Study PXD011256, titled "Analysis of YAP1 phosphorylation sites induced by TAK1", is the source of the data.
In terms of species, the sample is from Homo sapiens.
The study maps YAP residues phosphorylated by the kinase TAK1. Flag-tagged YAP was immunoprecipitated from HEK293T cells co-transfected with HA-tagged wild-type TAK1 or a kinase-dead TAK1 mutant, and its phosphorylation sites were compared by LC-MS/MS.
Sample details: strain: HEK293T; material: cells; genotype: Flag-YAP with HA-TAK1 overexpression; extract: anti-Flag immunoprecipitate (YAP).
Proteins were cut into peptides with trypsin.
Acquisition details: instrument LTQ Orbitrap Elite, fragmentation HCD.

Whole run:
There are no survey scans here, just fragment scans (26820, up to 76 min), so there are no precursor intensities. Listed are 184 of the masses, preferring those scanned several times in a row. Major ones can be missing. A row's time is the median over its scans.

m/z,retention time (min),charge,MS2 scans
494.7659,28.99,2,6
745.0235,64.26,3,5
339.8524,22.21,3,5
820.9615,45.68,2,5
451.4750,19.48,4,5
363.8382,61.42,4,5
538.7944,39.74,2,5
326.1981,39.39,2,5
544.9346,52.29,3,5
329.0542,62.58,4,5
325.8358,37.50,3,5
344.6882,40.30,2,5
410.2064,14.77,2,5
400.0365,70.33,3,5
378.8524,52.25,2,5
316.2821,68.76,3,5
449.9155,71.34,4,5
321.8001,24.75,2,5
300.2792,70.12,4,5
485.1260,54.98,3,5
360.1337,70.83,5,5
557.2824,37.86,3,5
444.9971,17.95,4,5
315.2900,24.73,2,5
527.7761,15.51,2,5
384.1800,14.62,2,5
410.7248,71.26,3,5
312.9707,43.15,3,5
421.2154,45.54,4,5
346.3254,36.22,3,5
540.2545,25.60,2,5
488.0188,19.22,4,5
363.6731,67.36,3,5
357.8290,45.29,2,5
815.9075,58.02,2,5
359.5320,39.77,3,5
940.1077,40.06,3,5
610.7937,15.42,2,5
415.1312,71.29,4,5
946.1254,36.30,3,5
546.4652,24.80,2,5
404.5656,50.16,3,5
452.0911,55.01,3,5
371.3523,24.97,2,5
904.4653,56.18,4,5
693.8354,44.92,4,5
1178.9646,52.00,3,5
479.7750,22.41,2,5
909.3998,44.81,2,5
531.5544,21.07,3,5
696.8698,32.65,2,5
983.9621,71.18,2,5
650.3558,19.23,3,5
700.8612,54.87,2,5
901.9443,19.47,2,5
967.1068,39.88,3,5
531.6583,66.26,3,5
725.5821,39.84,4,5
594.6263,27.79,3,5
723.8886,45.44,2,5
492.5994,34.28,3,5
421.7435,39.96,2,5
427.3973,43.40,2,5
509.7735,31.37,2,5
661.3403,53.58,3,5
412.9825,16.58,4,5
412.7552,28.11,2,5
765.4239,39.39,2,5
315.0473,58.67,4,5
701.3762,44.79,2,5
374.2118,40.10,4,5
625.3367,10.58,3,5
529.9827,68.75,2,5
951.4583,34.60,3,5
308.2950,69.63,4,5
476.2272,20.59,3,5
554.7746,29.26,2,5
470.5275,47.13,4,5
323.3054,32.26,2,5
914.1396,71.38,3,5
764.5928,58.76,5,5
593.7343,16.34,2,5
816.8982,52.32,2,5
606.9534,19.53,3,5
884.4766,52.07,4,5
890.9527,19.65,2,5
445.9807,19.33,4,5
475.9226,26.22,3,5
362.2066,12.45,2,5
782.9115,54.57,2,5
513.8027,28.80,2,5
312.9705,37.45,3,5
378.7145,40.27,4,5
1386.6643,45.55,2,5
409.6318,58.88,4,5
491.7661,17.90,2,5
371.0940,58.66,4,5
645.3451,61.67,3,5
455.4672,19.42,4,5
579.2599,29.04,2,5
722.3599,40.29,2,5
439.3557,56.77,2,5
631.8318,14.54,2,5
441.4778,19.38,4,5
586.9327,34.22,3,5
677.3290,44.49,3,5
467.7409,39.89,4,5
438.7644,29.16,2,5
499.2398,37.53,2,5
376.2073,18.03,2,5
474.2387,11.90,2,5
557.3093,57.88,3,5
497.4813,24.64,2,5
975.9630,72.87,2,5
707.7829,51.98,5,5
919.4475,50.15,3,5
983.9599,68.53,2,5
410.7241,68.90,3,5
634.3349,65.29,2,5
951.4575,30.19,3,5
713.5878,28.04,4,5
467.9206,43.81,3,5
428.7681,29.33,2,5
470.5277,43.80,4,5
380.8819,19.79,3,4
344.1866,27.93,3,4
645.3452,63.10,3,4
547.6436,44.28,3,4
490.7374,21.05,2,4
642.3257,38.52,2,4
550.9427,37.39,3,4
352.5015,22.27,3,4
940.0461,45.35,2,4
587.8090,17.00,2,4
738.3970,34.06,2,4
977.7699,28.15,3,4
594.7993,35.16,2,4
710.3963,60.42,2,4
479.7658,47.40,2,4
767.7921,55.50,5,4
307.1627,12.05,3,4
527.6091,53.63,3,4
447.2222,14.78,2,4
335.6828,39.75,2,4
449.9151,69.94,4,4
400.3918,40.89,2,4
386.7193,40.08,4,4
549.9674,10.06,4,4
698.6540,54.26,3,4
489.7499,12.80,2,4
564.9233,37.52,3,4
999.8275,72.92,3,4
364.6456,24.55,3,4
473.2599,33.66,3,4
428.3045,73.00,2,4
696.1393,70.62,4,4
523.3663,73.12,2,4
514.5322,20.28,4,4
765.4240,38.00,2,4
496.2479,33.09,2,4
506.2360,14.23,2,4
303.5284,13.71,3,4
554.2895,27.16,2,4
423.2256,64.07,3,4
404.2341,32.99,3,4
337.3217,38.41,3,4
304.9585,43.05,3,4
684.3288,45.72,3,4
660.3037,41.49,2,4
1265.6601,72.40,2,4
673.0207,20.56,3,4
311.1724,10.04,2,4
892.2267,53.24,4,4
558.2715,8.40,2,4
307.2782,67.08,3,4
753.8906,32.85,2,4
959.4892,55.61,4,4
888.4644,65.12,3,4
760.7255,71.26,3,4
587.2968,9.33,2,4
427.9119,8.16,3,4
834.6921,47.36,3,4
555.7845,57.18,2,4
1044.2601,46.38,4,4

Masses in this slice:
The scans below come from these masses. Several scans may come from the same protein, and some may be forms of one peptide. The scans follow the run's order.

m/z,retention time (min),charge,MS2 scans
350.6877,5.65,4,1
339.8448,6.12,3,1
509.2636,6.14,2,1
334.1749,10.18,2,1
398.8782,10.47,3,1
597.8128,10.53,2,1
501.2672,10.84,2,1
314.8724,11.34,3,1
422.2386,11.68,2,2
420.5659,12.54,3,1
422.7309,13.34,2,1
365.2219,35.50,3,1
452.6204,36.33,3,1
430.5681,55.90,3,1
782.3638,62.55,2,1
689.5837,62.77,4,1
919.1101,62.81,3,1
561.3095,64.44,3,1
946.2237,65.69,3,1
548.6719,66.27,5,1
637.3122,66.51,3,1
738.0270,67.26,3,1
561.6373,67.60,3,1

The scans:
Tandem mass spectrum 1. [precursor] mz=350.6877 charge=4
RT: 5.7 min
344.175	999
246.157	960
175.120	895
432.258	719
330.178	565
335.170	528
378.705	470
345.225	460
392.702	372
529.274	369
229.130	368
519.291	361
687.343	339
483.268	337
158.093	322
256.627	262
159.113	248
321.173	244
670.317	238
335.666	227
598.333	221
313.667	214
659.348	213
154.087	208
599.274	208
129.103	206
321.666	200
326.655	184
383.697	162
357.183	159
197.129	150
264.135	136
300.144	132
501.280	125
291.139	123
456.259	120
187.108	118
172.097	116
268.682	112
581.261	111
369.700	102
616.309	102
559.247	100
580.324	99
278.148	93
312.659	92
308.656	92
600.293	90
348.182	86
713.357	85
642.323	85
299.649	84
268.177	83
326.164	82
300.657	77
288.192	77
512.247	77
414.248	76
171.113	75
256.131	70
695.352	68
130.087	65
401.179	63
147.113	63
Ions assigned:
- y1, 175.12
- y2, 246.16
- y3, 345.23
- y4, 432.26
- y5, 519.29
- b3, 414.25
- b4, 529.27
- b5, 616.31
- b5++, 308.66
- b6, 687.34
- b6++, 344.18
- b7++, 392.70
- y1-NH3, 158.09
- y2-NH3, 229.13
- y5-H2O, 501.28
- y6-H2O, 598.33
- b2-NH3, 268.18
- b4-NH3, 512.25
- b4-NH3++, 256.63
- b5-NH3, 599.27
- b5-H2O++, 299.65
- b5-NH3++, 300.14
- b6-NH3, 670.32
- b6-H2O++, 335.17
- b6-NH3++, 335.67
- b7-H2O++, 383.70
- a6, 659.35
- int SV-CO, 159.11
- int VA, 171.11
- int SV, 187.11
- int SAP, 256.13
- int RED, 401.18
Top hit: KREDSAPPSSVAR (99%)

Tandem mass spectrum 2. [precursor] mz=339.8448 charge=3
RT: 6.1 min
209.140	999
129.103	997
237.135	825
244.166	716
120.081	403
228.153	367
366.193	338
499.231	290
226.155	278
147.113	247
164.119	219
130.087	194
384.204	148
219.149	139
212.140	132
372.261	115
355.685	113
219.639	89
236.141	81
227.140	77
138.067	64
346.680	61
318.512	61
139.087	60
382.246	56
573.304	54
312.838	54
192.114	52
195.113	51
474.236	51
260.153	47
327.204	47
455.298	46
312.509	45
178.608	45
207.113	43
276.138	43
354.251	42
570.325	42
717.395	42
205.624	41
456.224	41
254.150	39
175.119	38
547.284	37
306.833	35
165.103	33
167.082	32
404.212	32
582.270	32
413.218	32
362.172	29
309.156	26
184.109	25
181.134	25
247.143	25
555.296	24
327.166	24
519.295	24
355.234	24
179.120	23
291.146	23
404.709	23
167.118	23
Ions assigned:
- y1, 147.11
- y2, 244.17
- y3, 372.26
- y4, 519.30
- y4++, 260.15
- b2, 237.14
- b3, 384.20
- b4, 499.23
- y1-H2O, 129.10
- y1-NH3, 130.09
- y2-H2O, 226.16
- y2-NH3, 227.14
- y3-H2O, 354.25
- y3-NH3, 355.23
- y4-CH4SO, 455.30
- y4-CH4SO++, 228.15
- y5-CH4SO, 570.33
- y6-CH4SO, 717.40
- b3-H2O, 366.19
- b5-CH4SO, 582.27
- a2, 209.14
- precursor-CH4SO+++, 318.51
- int VF-CO, 219.15
- int VF, 247.14
- int M[Oxidation]K, 276.14
- int VFD, 362.17
- Imm-F, 120.08
Top hit: HVFDM[Oxidation]KPK (99%)

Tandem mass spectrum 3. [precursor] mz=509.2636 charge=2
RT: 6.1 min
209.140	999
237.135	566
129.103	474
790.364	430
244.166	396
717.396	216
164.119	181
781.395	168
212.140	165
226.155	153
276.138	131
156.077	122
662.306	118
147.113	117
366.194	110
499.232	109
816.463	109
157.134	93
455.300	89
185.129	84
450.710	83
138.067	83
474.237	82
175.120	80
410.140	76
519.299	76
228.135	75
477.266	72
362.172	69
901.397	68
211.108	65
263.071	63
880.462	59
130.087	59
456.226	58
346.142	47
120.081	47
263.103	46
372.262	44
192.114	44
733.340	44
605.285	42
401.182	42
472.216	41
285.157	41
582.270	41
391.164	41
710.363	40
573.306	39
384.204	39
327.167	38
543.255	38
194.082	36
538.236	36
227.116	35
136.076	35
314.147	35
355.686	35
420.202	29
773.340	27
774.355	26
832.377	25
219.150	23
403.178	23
The same neutral mass as scan 2, at another charge and at about the same time. Shared peaks include scan 2's b2, b3, b4, y1, y2, y3 and y4.
Ions assigned:
- y1, 147.11
- y2, 244.17
- y3, 372.26
- y4, 519.30
- y6, 781.40
- y7, 880.46
- b2, 237.14
- b3, 384.20
- b4, 499.23
- b6, 774.36
- y1-H2O, 129.10
- y1-NH3, 130.09
- y2-H2O, 226.16
- y4-CH4SO, 455.30
- y6-CH4SO, 717.40
- y7-CH4SO, 816.46
- b3-H2O, 366.19
- b5-CH4SO, 582.27
- b6-CH4SO, 710.36
- a2, 209.14
- precursor-CH4SO++, 477.27
- int DM[Oxidation], 263.07
- int FD, 263.10
- int M[Oxidation]K, 276.14
- int VFD, 362.17
- int DM[Oxidation]K, 391.16
- int FDM[Oxidation], 410.14
- int FDM[Oxidation]K, 538.24
- Imm-F, 120.08
Top hit: HVFDM[Oxidation]KPK (99%)

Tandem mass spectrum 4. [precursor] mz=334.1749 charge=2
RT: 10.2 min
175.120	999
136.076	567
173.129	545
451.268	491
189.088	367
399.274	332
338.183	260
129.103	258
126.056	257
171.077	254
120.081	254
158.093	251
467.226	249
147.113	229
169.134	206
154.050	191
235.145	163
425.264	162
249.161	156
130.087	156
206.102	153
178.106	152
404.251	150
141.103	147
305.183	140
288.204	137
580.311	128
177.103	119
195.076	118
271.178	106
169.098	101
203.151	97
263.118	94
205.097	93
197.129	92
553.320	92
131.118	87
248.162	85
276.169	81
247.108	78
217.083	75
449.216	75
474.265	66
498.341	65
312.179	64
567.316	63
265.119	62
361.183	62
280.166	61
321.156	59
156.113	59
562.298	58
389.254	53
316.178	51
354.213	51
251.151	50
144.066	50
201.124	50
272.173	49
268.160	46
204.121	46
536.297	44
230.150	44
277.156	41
Ions assigned: none
Top hit: not identified

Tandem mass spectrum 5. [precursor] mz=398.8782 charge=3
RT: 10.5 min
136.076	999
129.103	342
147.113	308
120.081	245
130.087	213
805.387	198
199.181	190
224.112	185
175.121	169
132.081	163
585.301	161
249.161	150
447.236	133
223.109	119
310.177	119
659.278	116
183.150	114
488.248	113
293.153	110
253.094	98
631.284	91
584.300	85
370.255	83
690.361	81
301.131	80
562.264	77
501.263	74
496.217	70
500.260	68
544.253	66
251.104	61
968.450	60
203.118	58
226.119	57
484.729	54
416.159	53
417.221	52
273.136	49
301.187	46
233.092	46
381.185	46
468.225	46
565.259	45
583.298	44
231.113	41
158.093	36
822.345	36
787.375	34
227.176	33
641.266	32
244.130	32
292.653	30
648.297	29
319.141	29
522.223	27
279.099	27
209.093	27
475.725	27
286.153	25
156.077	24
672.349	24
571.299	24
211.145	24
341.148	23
Ions assigned:
- y1, 147.11
- y2, 310.18
- y3, 447.24
- y4, 562.26
- y5, 690.36
- y6, 805.39
- y7, 968.45
- y7++, 484.73
- b2, 227.18
- y1-H2O, 129.10
- y1-NH3, 130.09
- y2-NH3, 293.15
- y4-H2O, 544.25
- y5-H2O, 672.35
- y6-H2O, 787.38
- y7-H2O++, 475.73
- a2, 199.18
- int DK, 244.13
- int YD-CO, 251.10
- int DH, 253.09
- int HY-CO, 273.14
- int YD, 279.10
- int HY, 301.13
- int DHY, 416.16
- int DKDH, 496.22
- int YDKD, 522.22
- Imm-Y, 136.08
Top hit: ILYDKDHYK (99%)

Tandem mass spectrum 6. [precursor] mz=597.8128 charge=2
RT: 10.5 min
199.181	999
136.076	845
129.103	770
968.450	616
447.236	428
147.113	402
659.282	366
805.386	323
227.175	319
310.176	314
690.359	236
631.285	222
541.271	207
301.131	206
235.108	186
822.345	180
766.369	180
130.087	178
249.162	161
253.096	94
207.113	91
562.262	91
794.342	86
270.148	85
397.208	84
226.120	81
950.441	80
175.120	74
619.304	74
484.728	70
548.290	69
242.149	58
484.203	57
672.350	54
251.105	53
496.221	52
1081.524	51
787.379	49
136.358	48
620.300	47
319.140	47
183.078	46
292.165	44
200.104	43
Same neutral mass as scan 5, in a different charge state and at about the same time. The peaks in common include scan 5's y1, y2, y3, y4, y5, y6, y7 and y7++.
Ions assigned:
- y1, 147.11
- y2, 310.18
- y3, 447.24
- y4, 562.26
- y5, 690.36
- y6, 805.39
- y7, 968.45
- y7++, 484.73
- y8, 1081.52
- y8++, 541.27
- b2, 227.18
- y1-H2O, 129.10
- y1-NH3, 130.09
- y2-H2O, 292.17
- y5-H2O, 672.35
- y6-H2O, 787.38
- y7-H2O, 950.44
- a2, 199.18
- int DH, 253.10
- int HY, 301.13
- Imm-Y, 136.08
Top hit: ILYDKDHYK (99%)

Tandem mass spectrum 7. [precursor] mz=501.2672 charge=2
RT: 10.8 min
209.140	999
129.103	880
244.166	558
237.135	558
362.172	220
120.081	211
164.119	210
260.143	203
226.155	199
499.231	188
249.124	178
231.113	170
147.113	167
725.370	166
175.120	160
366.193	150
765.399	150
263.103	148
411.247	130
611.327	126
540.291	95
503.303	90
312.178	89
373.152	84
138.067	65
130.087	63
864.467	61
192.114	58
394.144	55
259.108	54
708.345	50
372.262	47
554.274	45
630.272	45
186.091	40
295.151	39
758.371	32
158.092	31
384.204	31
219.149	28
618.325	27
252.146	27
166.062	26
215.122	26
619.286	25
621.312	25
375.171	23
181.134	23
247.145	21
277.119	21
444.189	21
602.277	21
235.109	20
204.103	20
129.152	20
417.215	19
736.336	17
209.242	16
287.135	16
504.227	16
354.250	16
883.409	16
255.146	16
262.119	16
Compared with scan 2, this peptide measures about 15.99 Da lighter. Recurring here: that scan's b2, b3, b4, y1, y2 and y3. Shifted by that mass: that scan's y4 to 503.30.
Ions assigned:
- y1, 147.11
- y2, 244.17
- y3, 372.26
- y4, 503.30
- y5, 618.33
- y6, 765.40
- y7, 864.47
- b2, 237.14
- b3, 384.20
- b4, 499.23
- b5, 630.27
- b6, 758.37
- y1-H2O, 129.10
- y1-NH3, 130.09
- y2-H2O, 226.16
- y3-H2O, 354.25
- b3-H2O, 366.19
- a2, 209.14
- a5, 602.28
- int VF-CO, 219.15
- int FD-CO, 235.11
- int VF, 247.15
- int MK, 260.14
- int FD, 263.10
- int VFD, 362.17
- int DMK, 375.17
- int FDM, 394.14
- Imm-F, 120.08
Top hit: HVFDMKPK (99%)

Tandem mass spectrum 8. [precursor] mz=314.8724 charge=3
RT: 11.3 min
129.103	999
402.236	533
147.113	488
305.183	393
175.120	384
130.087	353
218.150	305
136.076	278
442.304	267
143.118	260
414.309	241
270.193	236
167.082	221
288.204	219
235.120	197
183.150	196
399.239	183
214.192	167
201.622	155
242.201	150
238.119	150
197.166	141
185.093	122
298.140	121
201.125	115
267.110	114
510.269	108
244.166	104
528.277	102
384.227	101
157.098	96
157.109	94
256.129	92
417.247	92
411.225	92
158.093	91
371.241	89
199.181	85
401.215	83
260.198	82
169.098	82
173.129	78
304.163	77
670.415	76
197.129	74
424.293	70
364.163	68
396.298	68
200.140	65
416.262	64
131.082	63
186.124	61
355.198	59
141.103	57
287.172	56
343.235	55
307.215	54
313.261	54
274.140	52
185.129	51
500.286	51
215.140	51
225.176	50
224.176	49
Ions assigned:
- y1, 147.11
- y2, 218.15
- y3, 305.18
- y4, 402.24
- y4++, 201.62
- b3, 343.24
- b4, 442.30
- y1-H2O, 129.10
- y1-NH3, 130.09
- y2-H2O, 200.14
- y2-NH3, 201.13
- y3-H2O, 287.17
- y4-H2O, 384.23
- y8-NH3++, 399.24
- b2-H2O, 224.18
- b4-H2O, 424.29
- a2, 214.19
- a4, 414.31
- int PSA-H2O, 238.12
- int PSA, 256.13
- int VPSA, 355.20
Top hit: KITVVPSAK (99%)

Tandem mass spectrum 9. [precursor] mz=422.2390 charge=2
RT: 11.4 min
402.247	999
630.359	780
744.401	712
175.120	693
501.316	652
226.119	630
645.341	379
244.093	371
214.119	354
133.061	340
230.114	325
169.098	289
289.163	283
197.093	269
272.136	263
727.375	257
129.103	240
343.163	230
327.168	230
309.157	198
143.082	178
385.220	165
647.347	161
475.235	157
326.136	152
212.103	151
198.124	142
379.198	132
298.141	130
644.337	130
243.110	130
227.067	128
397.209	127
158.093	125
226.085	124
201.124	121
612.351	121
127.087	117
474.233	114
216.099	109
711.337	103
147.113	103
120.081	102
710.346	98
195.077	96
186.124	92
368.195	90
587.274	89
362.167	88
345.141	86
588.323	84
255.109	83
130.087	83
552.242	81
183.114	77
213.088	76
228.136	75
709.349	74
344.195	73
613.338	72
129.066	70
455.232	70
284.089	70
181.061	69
Ions assigned:
- y1, 175.12
- y2, 289.16
- y3, 402.25
- y4, 501.32
- y5, 630.36
- y6, 744.40
- b2, 214.12
- b3, 343.16
- y1-NH3, 158.09
- y2-NH3, 272.14
- y3-NH3, 385.22
- y5-H2O, 612.35
- y5-NH3, 613.34
- y6-NH3, 727.38
- b2-NH3, 197.09
- b3-NH3, 326.14
- a2, 186.12
- int NE-CO, 216.10
- int NE-H2O, 226.09
- int LN, 228.14
- int NE, 244.09
Top hit: VNEVLNR (99%)

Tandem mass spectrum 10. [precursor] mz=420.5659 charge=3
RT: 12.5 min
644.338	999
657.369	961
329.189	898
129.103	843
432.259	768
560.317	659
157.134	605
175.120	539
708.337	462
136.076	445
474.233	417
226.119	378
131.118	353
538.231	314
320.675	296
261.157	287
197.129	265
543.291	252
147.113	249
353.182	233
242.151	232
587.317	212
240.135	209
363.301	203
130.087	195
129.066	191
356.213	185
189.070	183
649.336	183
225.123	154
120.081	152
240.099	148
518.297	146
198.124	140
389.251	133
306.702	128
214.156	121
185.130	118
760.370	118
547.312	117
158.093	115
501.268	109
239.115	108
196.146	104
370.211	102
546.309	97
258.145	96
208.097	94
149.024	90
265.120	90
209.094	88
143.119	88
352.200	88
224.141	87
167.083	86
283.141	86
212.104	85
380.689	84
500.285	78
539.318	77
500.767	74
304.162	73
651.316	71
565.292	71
Ions assigned:
- y1, 175.12
- b2, 129.07
- b3, 242.15
- b4, 370.21
- y1-NH3, 158.09
- y7-NH3, 760.37
- y7-NH3++, 380.69
- y9-H2O++, 500.77
- b3-H2O, 224.14
- b4-H2O, 352.20
- b4-NH3, 353.18
- a3, 214.16
Top hit: GALQLGM[Oxidation]VDIAR (90%)

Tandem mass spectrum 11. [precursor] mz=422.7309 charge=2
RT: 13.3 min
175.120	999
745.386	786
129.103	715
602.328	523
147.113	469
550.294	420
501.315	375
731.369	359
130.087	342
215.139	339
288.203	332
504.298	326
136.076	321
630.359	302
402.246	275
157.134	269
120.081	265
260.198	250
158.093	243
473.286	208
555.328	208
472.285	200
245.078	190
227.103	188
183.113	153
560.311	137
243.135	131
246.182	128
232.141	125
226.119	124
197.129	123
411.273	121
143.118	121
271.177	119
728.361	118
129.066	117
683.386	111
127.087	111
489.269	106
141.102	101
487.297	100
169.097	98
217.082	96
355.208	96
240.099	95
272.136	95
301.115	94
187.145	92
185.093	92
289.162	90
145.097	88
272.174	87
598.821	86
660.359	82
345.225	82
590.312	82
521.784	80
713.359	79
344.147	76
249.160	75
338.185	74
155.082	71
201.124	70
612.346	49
Compared with scan 9, this peptide measures about 0.98 Da heavier. Shared peaks include scan 9's y1, y2, y3, y4 and y5. Moved by the same mass: scan 9's b3 to 344.15, y6 to 745.39.
Ions assigned:
- y1, 175.12
- y2, 289.16
- y3, 402.25
- y4, 501.32
- y5, 630.36
- y6, 745.39
- b3, 344.15
- y1-NH3, 158.09
- y2-NH3, 272.14
- y5-H2O, 612.35
- y6-NH3, 728.36
Top hit: VN[Deamidated]EVLNR (99%)

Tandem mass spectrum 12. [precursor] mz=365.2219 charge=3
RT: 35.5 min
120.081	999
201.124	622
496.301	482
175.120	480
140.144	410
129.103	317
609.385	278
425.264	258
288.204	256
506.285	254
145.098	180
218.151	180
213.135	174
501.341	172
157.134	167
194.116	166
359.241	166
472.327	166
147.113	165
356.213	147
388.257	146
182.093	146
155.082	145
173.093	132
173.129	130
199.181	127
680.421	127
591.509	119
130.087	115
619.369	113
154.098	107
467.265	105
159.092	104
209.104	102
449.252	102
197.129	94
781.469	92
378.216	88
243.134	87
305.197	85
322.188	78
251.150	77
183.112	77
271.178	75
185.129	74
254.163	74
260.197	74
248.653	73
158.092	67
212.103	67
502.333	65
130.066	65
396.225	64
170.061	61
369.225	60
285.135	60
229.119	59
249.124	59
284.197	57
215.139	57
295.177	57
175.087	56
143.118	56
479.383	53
Ions assigned:
- y1, 175.12
- y2, 288.20
- y3, 425.26
- y3++, 213.14
- y4, 496.30
- y4++, 248.65
- y5, 609.39
- y5++, 305.20
- y6, 680.42
- y7, 781.47
- y1-NH3, 158.09
- y2-NH3, 271.18
- b2-H2O, 182.09
- b3-H2O, 295.18
- b4-H2O, 396.23
- b5-H2O, 467.27
- int LAH, 322.19
Top hit: QAITALAHLR (99%)

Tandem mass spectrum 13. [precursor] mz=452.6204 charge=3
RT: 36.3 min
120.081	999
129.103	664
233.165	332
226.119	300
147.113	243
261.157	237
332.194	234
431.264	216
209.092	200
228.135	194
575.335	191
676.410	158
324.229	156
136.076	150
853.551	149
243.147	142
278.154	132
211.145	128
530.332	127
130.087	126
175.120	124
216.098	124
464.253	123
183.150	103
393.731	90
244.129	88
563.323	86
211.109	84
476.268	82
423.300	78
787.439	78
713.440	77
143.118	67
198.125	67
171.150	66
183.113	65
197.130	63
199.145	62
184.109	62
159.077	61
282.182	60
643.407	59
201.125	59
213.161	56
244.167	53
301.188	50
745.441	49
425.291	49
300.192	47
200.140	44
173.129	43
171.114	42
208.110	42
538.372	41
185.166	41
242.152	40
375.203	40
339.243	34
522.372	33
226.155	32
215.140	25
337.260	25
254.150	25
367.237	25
Ions assigned:
- y1, 147.11
- y3, 332.19
- y4, 431.26
- y5, 530.33
- y6, 643.41
- y8, 853.55
- b2, 261.16
- b3, 375.20
- b6, 713.44
- y1-H2O, 129.10
- y1-NH3, 130.09
- y2-NH3, 244.13
- b2-H2O, 243.15
- a2, 233.17
- int PLI, 324.23
- int KPL, 339.24
- int PLIV, 423.30
- Imm-F, 120.08
Top hit: FINKPLIVVANK (99%)

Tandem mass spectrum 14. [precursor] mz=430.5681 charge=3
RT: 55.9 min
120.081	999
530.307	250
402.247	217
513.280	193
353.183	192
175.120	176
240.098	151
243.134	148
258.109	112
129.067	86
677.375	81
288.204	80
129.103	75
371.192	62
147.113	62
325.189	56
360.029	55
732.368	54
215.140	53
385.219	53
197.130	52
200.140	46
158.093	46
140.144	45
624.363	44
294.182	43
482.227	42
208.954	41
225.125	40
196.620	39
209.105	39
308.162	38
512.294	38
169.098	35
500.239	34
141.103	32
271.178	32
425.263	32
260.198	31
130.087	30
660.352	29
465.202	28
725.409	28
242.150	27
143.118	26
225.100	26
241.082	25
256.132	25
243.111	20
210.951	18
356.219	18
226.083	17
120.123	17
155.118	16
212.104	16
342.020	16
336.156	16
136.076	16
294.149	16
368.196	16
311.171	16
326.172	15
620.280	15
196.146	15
Ions assigned:
- y1, 175.12
- y2, 288.20
- y3, 402.25
- y4, 530.31
- y5, 677.38
- b2, 258.11
- b3, 371.19
- b4, 500.24
- y1-NH3, 158.09
- y2-NH3, 271.18
- y3-NH3, 385.22
- y4-H2O, 512.29
- y4-NH3, 513.28
- y5-NH3, 660.35
- b2-H2O, 240.10
- b2-NH3, 241.08
- b3-H2O, 353.18
- b4-H2O, 482.23
- int LE-CO, 215.14
- int LE-H2O, 225.13
- int QL, 242.15
- int QN, 243.11
- int LE, 243.13
- int LEL, 356.22
- Imm-F, 120.08
Top hit: EQLELFQNIR (99%)

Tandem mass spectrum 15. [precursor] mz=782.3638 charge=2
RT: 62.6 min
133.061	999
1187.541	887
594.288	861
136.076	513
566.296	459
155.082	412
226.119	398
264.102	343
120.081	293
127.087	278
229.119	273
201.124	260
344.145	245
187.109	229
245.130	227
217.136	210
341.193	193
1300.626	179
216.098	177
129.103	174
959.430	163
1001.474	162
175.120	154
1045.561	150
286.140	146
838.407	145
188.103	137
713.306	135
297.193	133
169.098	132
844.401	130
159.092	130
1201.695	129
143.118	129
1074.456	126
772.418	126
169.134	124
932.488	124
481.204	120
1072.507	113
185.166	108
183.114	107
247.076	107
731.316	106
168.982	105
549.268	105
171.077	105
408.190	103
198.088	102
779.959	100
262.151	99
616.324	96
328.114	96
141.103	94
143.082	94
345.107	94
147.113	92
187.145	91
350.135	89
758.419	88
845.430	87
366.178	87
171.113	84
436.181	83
Ions assigned:
- y1, 133.06
- y2, 264.10
- b2, 229.12
- b3, 344.15
- b5, 594.29
- b7, 838.41
- b8, 1001.47
- b9, 1072.51
- b10, 1187.54
- b11, 1300.63
- y2-NH3, 247.08
- a2, 201.12
- a5, 566.30
- int PF-CO, 217.14
- int PF, 245.13
- int YAD, 350.14
- int DIH, 366.18
- int PFY, 408.19
- int DDIH, 481.20
- Imm-F, 120.08
- Imm-Y, 136.08
Top hit: LDDIHPFYADLMN (99%)

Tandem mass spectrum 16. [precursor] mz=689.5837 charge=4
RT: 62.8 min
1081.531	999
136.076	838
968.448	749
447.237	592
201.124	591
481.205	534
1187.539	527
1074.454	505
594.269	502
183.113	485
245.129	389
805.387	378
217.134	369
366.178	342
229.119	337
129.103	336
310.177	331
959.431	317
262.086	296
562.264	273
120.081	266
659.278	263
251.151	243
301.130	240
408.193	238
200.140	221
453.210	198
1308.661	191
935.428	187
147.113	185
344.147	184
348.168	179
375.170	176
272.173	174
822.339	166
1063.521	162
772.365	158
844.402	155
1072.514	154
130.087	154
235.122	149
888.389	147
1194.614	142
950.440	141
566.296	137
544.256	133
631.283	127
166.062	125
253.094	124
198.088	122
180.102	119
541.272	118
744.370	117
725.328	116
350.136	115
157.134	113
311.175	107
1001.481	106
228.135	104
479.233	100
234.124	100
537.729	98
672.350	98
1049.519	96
Compared with scan 15, this peptide measures about 1191.59 Da heavier. Recurring here: that scan's b2, b3, b8, b9 and b10.
Ions assigned:
- y1, 147.11
- y2, 310.18
- y3, 447.24
- y4, 562.26
- y6, 805.39
- y7, 968.45
- y8, 1081.53
- y8++, 541.27
- y9, 1194.61
- y10, 1308.66
- b2, 229.12
- b3, 344.15
- b8, 1001.48
- b9, 1072.51
- b10, 1187.54
- b10++, 594.27
- y1-H2O, 129.10
- y1-NH3, 130.09
- y4-H2O, 544.26
- y5-H2O, 672.35
- y7-H2O, 950.44
- y8-H2O, 1063.52
- a2, 201.12
- int NI-CO, 200.14
- int PF-CO, 217.13
- int NI, 228.14
- int HP, 235.12
- int PF, 245.13
- int IH, 251.15
- int DH, 253.09
- int M[Oxidation]N, 262.09
- int HY, 301.13
- int YAD, 350.14
- int DIH, 366.18
- int LM[Oxidation]N, 375.17
- int PFY, 408.19
- int PFYA, 479.23
- int DDIH, 481.21
- Imm-F, 120.08
- Imm-Y, 136.08
Top hit: LDDIHPFYADLM[Oxidation]NILYDKDHYK (99%)

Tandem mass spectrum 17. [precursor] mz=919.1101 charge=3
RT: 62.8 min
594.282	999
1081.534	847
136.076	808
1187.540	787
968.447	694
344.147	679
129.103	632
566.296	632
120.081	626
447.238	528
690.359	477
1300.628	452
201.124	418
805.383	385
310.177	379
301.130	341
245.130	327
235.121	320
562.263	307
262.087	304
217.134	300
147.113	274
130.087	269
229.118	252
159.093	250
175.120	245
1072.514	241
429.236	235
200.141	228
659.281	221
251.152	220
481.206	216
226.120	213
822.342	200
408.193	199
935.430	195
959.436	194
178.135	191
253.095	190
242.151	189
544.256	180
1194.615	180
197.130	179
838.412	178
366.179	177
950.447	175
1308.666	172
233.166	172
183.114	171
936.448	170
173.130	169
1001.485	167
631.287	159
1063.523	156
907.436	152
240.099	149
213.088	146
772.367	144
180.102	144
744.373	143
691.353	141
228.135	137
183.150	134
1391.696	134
The same neutral mass as scan 16, in a different charge state and at about the same time. The peaks in common include that scan's y2, y3, y4, y6, y7, y8, y9 and y10.
Ions assigned:
- y1, 147.11
- y2, 310.18
- y3, 447.24
- y4, 562.26
- y5, 690.36
- y6, 805.38
- y7, 968.45
- y8, 1081.53
- y9, 1194.62
- y10, 1308.67
- b2, 229.12
- b3, 344.15
- b5, 594.28
- b6, 691.35
- b7, 838.41
- b8, 1001.49
- b9, 1072.51
- b10, 1187.54
- b11, 1300.63
- y1-H2O, 129.10
- y1-NH3, 130.09
- y4-H2O, 544.26
- y7-H2O, 950.45
- y8-H2O, 1063.52
- y11-CH4SO, 1391.70
- a2, 201.12
- a5, 566.30
- int NI-CO, 200.14
- int PF-CO, 217.13
- int NI, 228.14
- int HP, 235.12
- int PF, 245.13
- int IH, 251.15
- int DH, 253.10
- int M[Oxidation]N, 262.09
- int HY, 301.13
- int DIH, 366.18
- int PFY, 408.19
- int DDIH, 481.21
- Imm-F, 120.08
- Imm-Y, 136.08
Top hit: LDDIHPFYADLM[Oxidation]NILYDKDHYK (99%)

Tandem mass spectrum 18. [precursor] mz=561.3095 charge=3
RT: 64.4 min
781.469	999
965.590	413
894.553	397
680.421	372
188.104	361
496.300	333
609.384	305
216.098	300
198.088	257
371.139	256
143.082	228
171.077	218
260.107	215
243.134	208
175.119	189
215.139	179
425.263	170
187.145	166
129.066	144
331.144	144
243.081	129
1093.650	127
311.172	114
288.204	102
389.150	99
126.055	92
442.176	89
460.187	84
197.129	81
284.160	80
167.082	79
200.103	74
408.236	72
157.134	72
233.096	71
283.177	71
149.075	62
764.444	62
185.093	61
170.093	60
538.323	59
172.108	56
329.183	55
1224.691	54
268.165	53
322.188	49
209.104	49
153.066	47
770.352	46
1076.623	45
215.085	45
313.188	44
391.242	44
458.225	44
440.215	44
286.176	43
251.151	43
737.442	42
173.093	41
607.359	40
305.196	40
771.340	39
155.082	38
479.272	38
Against scan 12, the neutral mass is about 588.26 Da heavier. Shared peaks include that scan's y1, y2, y3, y4, y5, y5++, y6 and y7.
Ions assigned:
- y1, 175.12
- y2, 288.20
- y3, 425.26
- y4, 496.30
- y5, 609.38
- y5++, 305.20
- y6, 680.42
- y7, 781.47
- y7++, 391.24
- y8, 894.55
- y9, 965.59
- y10, 1093.65
- y11, 1224.69
- b2, 216.10
- b3, 329.18
- b4, 458.23
- y3-NH3, 408.24
- y4-NH3, 479.27
- y7-NH3, 764.44
- y10-NH3, 1076.62
- y10-H2O++, 538.32
- b2-H2O, 198.09
- b3-H2O, 311.17
- b4-H2O, 440.22
- b7-H2O, 770.35
- b7-NH3, 771.34
- a2, 188.10
- int TA-H2O, 155.08
- int QA-CO, 172.11
- int TA, 173.09
- int TI-CO, 187.15
- int TI-H2O, 197.13
- int QA, 200.10
- int AH, 209.10
- int TI, 215.14
- int IE, 243.13
- int HL, 251.15
- int MQ, 260.11
- int AIT-H2O, 268.17
- int AIT, 286.18
- int QAI, 313.19
- int LAH, 322.19
- int MQA, 331.14
- int EMQ-H2O, 371.14
- int EMQ, 389.15
- int EMQA, 460.19
Top hit: NTIEMQAITALAHLR (99%)

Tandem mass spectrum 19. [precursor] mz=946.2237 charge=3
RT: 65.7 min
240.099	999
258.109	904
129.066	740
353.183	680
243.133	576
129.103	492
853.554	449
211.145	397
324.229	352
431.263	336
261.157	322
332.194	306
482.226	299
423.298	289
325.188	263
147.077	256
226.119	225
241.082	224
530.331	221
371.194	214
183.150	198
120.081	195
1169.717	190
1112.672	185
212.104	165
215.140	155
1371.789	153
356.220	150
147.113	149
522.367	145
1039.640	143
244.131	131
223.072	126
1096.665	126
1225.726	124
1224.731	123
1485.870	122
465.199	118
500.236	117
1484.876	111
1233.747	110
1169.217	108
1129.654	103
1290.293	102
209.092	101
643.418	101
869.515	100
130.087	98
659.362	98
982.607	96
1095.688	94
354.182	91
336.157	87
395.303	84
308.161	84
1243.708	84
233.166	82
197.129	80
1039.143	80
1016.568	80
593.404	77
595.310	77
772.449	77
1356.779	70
Against scan 13, the neutral mass is about 1480.81 Da heavier. The peaks in common include that scan's y1, y3, y4, y5, y6 and y8.
Ions assigned:
- y1, 147.11
- y2, 261.16
- y3, 332.19
- y4, 431.26
- y5, 530.33
- y6, 643.42
- y8, 853.55
- y10, 1095.69
- y18++, 1039.14
- y19++, 1112.67
- y20++, 1169.22
- y21++, 1233.75
- b2, 258.11
- b3, 371.19
- b4, 500.24
- y1-H2O, 129.10
- y1-NH3, 130.09
- y2-NH3, 244.13
- y21-H2O++, 1224.73
- b2-H2O, 240.10
- b2-NH3, 241.08
- b3-H2O, 353.18
- b4-H2O, 482.23
- b5-H2O, 595.31
- int PL-CO, 183.15
- int PL, 211.15
- int LE-CO, 215.14
- int LE, 243.13
- int PLI, 324.23
- int LEL, 356.22
- int PLIV, 423.30
- int PLIVV, 522.37
- int PLIVVA, 593.40
- Imm-F, 120.08
- y18++ 13C, 1039.64
- y20++ 13C, 1169.72
Top hit: EQLELFQNIRPLFINKPLIVVANK (99%)

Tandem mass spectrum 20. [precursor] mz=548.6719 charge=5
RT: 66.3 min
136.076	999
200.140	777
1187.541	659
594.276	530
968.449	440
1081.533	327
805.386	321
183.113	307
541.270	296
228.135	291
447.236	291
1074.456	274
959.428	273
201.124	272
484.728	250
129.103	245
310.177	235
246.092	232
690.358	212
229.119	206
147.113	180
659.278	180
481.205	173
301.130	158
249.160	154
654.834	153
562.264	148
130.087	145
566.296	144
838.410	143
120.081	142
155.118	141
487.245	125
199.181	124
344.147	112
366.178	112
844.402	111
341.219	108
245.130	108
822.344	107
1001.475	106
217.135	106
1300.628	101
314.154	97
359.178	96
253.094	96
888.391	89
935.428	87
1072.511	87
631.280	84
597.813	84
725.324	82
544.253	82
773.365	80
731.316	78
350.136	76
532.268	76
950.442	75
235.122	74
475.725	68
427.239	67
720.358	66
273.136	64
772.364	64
Against scan 16, the neutral mass is about 15.98 Da lighter. Shared peaks include scan 16's y1, y2, y3, y4, y6, y7, y8 and y8++.
Ions assigned:
- y1, 147.11
- y2, 310.18
- y3, 447.24
- y4, 562.26
- y5, 690.36
- y6, 805.39
- y7, 968.45
- y7++, 484.73
- y8, 1081.53
- y8++, 541.27
- y9++, 597.81
- y10++, 654.83
- y11++, 720.36
- b2, 229.12
- b3, 344.15
- b7, 838.41
- b8, 1001.48
- b9, 1072.51
- b10, 1187.54
- b10++, 594.28
- b11, 1300.63
- y1-H2O, 129.10
- y1-NH3, 130.09
- y4-H2O, 544.25
- y7-H2O, 950.44
- y7-H2O++, 475.73
- y8-H2O++, 532.27
- a2, 201.12
- int NI-CO, 200.14
- int PF-CO, 217.14
- int NI, 228.14
- int PF, 245.13
- int MN, 246.09
- int DH, 253.09
- int HY-CO, 273.14
- int HY, 301.13
- int NIL, 341.22
- int YAD, 350.14
- int LMN, 359.18
- int DIH, 366.18
- int DDIH, 481.21
- Imm-F, 120.08
- Imm-Y, 136.08
Top hit: LDDIHPFYADLMNILYDKDHYK (99%)

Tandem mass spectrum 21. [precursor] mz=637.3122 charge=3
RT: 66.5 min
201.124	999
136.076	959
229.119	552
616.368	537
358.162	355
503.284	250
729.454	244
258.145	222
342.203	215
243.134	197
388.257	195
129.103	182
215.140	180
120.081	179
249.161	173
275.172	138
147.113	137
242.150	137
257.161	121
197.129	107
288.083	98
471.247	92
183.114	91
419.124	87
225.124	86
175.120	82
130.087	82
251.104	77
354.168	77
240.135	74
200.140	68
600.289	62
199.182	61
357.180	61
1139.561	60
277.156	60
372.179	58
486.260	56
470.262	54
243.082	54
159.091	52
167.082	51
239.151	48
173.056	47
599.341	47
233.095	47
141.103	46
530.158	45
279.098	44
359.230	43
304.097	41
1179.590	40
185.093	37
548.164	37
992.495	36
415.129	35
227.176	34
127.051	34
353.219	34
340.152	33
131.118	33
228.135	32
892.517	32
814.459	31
Ions assigned:
- y1, 147.11
- y2, 275.17
- y3, 388.26
- y4, 503.28
- y5, 616.37
- y6, 729.45
- y7, 892.52
- y10, 1179.59
- b2, 229.12
- b3, 358.16
- b4, 471.25
- b5, 600.29
- y1-H2O, 129.10
- y1-NH3, 130.09
- y2-H2O, 257.16
- y2-NH3, 258.15
- y4-NH3, 486.26
- y5-NH3, 599.34
- b3-H2O, 340.15
- a2, 201.12
- int GD, 173.06
- int IL-CO, 199.18
- int LE-CO, 215.14
- int LE-H2O, 225.12
- int IL, 227.18
- int LQ, 242.15
- int LE, 243.13
- int YI-CO, 249.16
- int DY-CO, 251.10
- int YI, 277.16
- int DY, 279.10
- int GDD, 288.08
- int MGD, 304.10
- int ILD, 342.20
- int ELE-H2O, 354.17
- int DLQ, 357.18
- int ELE, 372.18
- int MGDD, 419.12
- int LDLQ, 470.26
- Imm-Y, 136.08
Top hit: DLELEMGDDYILDLQK (99%)

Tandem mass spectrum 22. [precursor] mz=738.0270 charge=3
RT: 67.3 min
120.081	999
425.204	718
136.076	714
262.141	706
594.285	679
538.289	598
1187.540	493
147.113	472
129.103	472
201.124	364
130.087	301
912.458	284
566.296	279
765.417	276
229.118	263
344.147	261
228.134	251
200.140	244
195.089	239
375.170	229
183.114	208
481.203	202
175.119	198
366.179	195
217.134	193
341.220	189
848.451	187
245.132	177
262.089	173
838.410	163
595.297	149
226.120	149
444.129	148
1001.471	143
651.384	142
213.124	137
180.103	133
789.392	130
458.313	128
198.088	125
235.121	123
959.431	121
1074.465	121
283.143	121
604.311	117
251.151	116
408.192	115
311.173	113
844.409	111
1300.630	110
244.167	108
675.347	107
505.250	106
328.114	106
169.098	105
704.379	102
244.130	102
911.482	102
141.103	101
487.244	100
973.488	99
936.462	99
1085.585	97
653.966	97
Against scan 16, this peptide measures about 543.25 Da lighter. The peaks in common include scan 16's b2, b3, b8, b10 and y1. Moved by the same mass: that scan's y6 to 262.14 (y2 here), y7 to 425.20 (y3 here), y8 to 538.29 (y4 here), y10 to 765.42 (y6 here).
Ions assigned:
- y1, 147.11
- y2, 262.14
- y3, 425.20
- y4, 538.29
- y6, 765.42
- y7, 912.46
- b2, 229.12
- b3, 344.15
- b5, 594.29
- b7, 838.41
- b8, 1001.47
- b10, 1187.54
- b11, 1300.63
- y1-H2O, 129.10
- y1-NH3, 130.09
- y2-H2O, 244.13
- y7-CH4SO, 848.45
- a2, 201.12
- a5, 566.30
- int NI-CO, 200.14
- int NI, 228.13
- int HP, 235.12
- int IH, 251.15
- int M[Oxidation]N, 262.09
- int NIL, 341.22
- int DIH, 366.18
- int LM[Oxidation]N, 375.17
- int PFY, 408.19
- int DDIH, 481.20
- Imm-F, 120.08
- Imm-Y, 136.08
Top hit: LDDIHPFYADLM[Oxidation]NILYDK (99%)

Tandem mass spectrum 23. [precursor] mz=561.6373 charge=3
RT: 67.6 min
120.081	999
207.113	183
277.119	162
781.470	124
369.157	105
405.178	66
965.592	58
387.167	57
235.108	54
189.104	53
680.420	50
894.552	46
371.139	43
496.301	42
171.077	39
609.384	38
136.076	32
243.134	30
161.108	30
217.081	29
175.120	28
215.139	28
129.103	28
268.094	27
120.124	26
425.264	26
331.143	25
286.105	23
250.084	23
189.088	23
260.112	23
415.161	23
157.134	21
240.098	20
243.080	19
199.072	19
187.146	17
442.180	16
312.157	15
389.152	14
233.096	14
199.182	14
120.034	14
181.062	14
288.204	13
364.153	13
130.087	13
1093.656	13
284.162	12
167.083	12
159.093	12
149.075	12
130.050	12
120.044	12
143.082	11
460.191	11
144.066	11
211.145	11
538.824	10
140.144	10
Compared with scan 18, this peptide measures about 0.98 Da heavier. Recurring here: that scan's y3, y4, y5, y6, y7, y8, y9 and y10. Shifted by that mass: that scan's b2 to 217.08.
Ions assigned:
- y1, 175.12
- y2, 288.20
- y3, 425.26
- y4, 496.30
- y5, 609.38
- y6, 680.42
- y7, 781.47
- y8, 894.55
- y9, 965.59
- y10, 1093.66
- b2, 217.08
- b2-H2O, 199.07
- b3-H2O, 312.16
- b4-NH3, 442.18
- a2, 189.09
Top hit: N[Deamidated]TIEMQAITALAHLR (95%)

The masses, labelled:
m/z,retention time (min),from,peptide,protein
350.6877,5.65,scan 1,KREDSAPPSSVAR,GTPBP4
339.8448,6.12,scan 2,HVFDM[Oxidation]KPK,GTPBP4
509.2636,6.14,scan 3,HVFDM[Oxidation]KPK,GTPBP4
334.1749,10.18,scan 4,not assigned,-
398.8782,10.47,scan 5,ILYDKDHYK,GTPBP4
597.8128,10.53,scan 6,ILYDKDHYK,GTPBP4
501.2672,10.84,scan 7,HVFDMKPK,GTPBP4
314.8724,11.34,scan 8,KITVVPSAK,GTPBP4
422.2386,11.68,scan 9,VNEVLNR,GTPBP4
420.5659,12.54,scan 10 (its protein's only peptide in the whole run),GALQLGM[Oxidation]VDIAR,HECTD4 (rests on one peptide)
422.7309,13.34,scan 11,VN[Deamidated]EVLNR,GTPBP4
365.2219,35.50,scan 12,QAITALAHLR,GTPBP4
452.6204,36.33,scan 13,FINKPLIVVANK,GTPBP4
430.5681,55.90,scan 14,EQLELFQNIR,GTPBP4
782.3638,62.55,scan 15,LDDIHPFYADLMN,GTPBP4
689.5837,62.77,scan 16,LDDIHPFYADLM[Oxidation]NILYDKDHYK,GTPBP4
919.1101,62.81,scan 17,LDDIHPFYADLM[Oxidation]NILYDKDHYK,GTPBP4
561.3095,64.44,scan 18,NTIEMQAITALAHLR,GTPBP4
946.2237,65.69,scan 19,EQLELFQNIRPLFINKPLIVVANK,GTPBP4
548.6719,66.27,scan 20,LDDIHPFYADLMNILYDKDHYK,GTPBP4
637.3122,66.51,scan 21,DLELEMGDDYILDLQK,GTPBP4
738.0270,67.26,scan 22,LDDIHPFYADLM[Oxidation]NILYDK,GTPBP4
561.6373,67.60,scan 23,N[Deamidated]TIEMQAITALAHLR,GTPBP4

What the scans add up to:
- Scans 1, 2, 3, 5, 6, 7, 8, 9, 11, 12, 13, 14, 15, 16, 17, 18, 19, 20, 21, 22 and 23: 14 peptides of GTP-binding protein 4 (GTPBP4, Q9BZE4). These scans cover residues 8-16, 72-93, 234-248, 267-290, 353-359, 400-415, 554-566 and 612-619 of its 634 residues.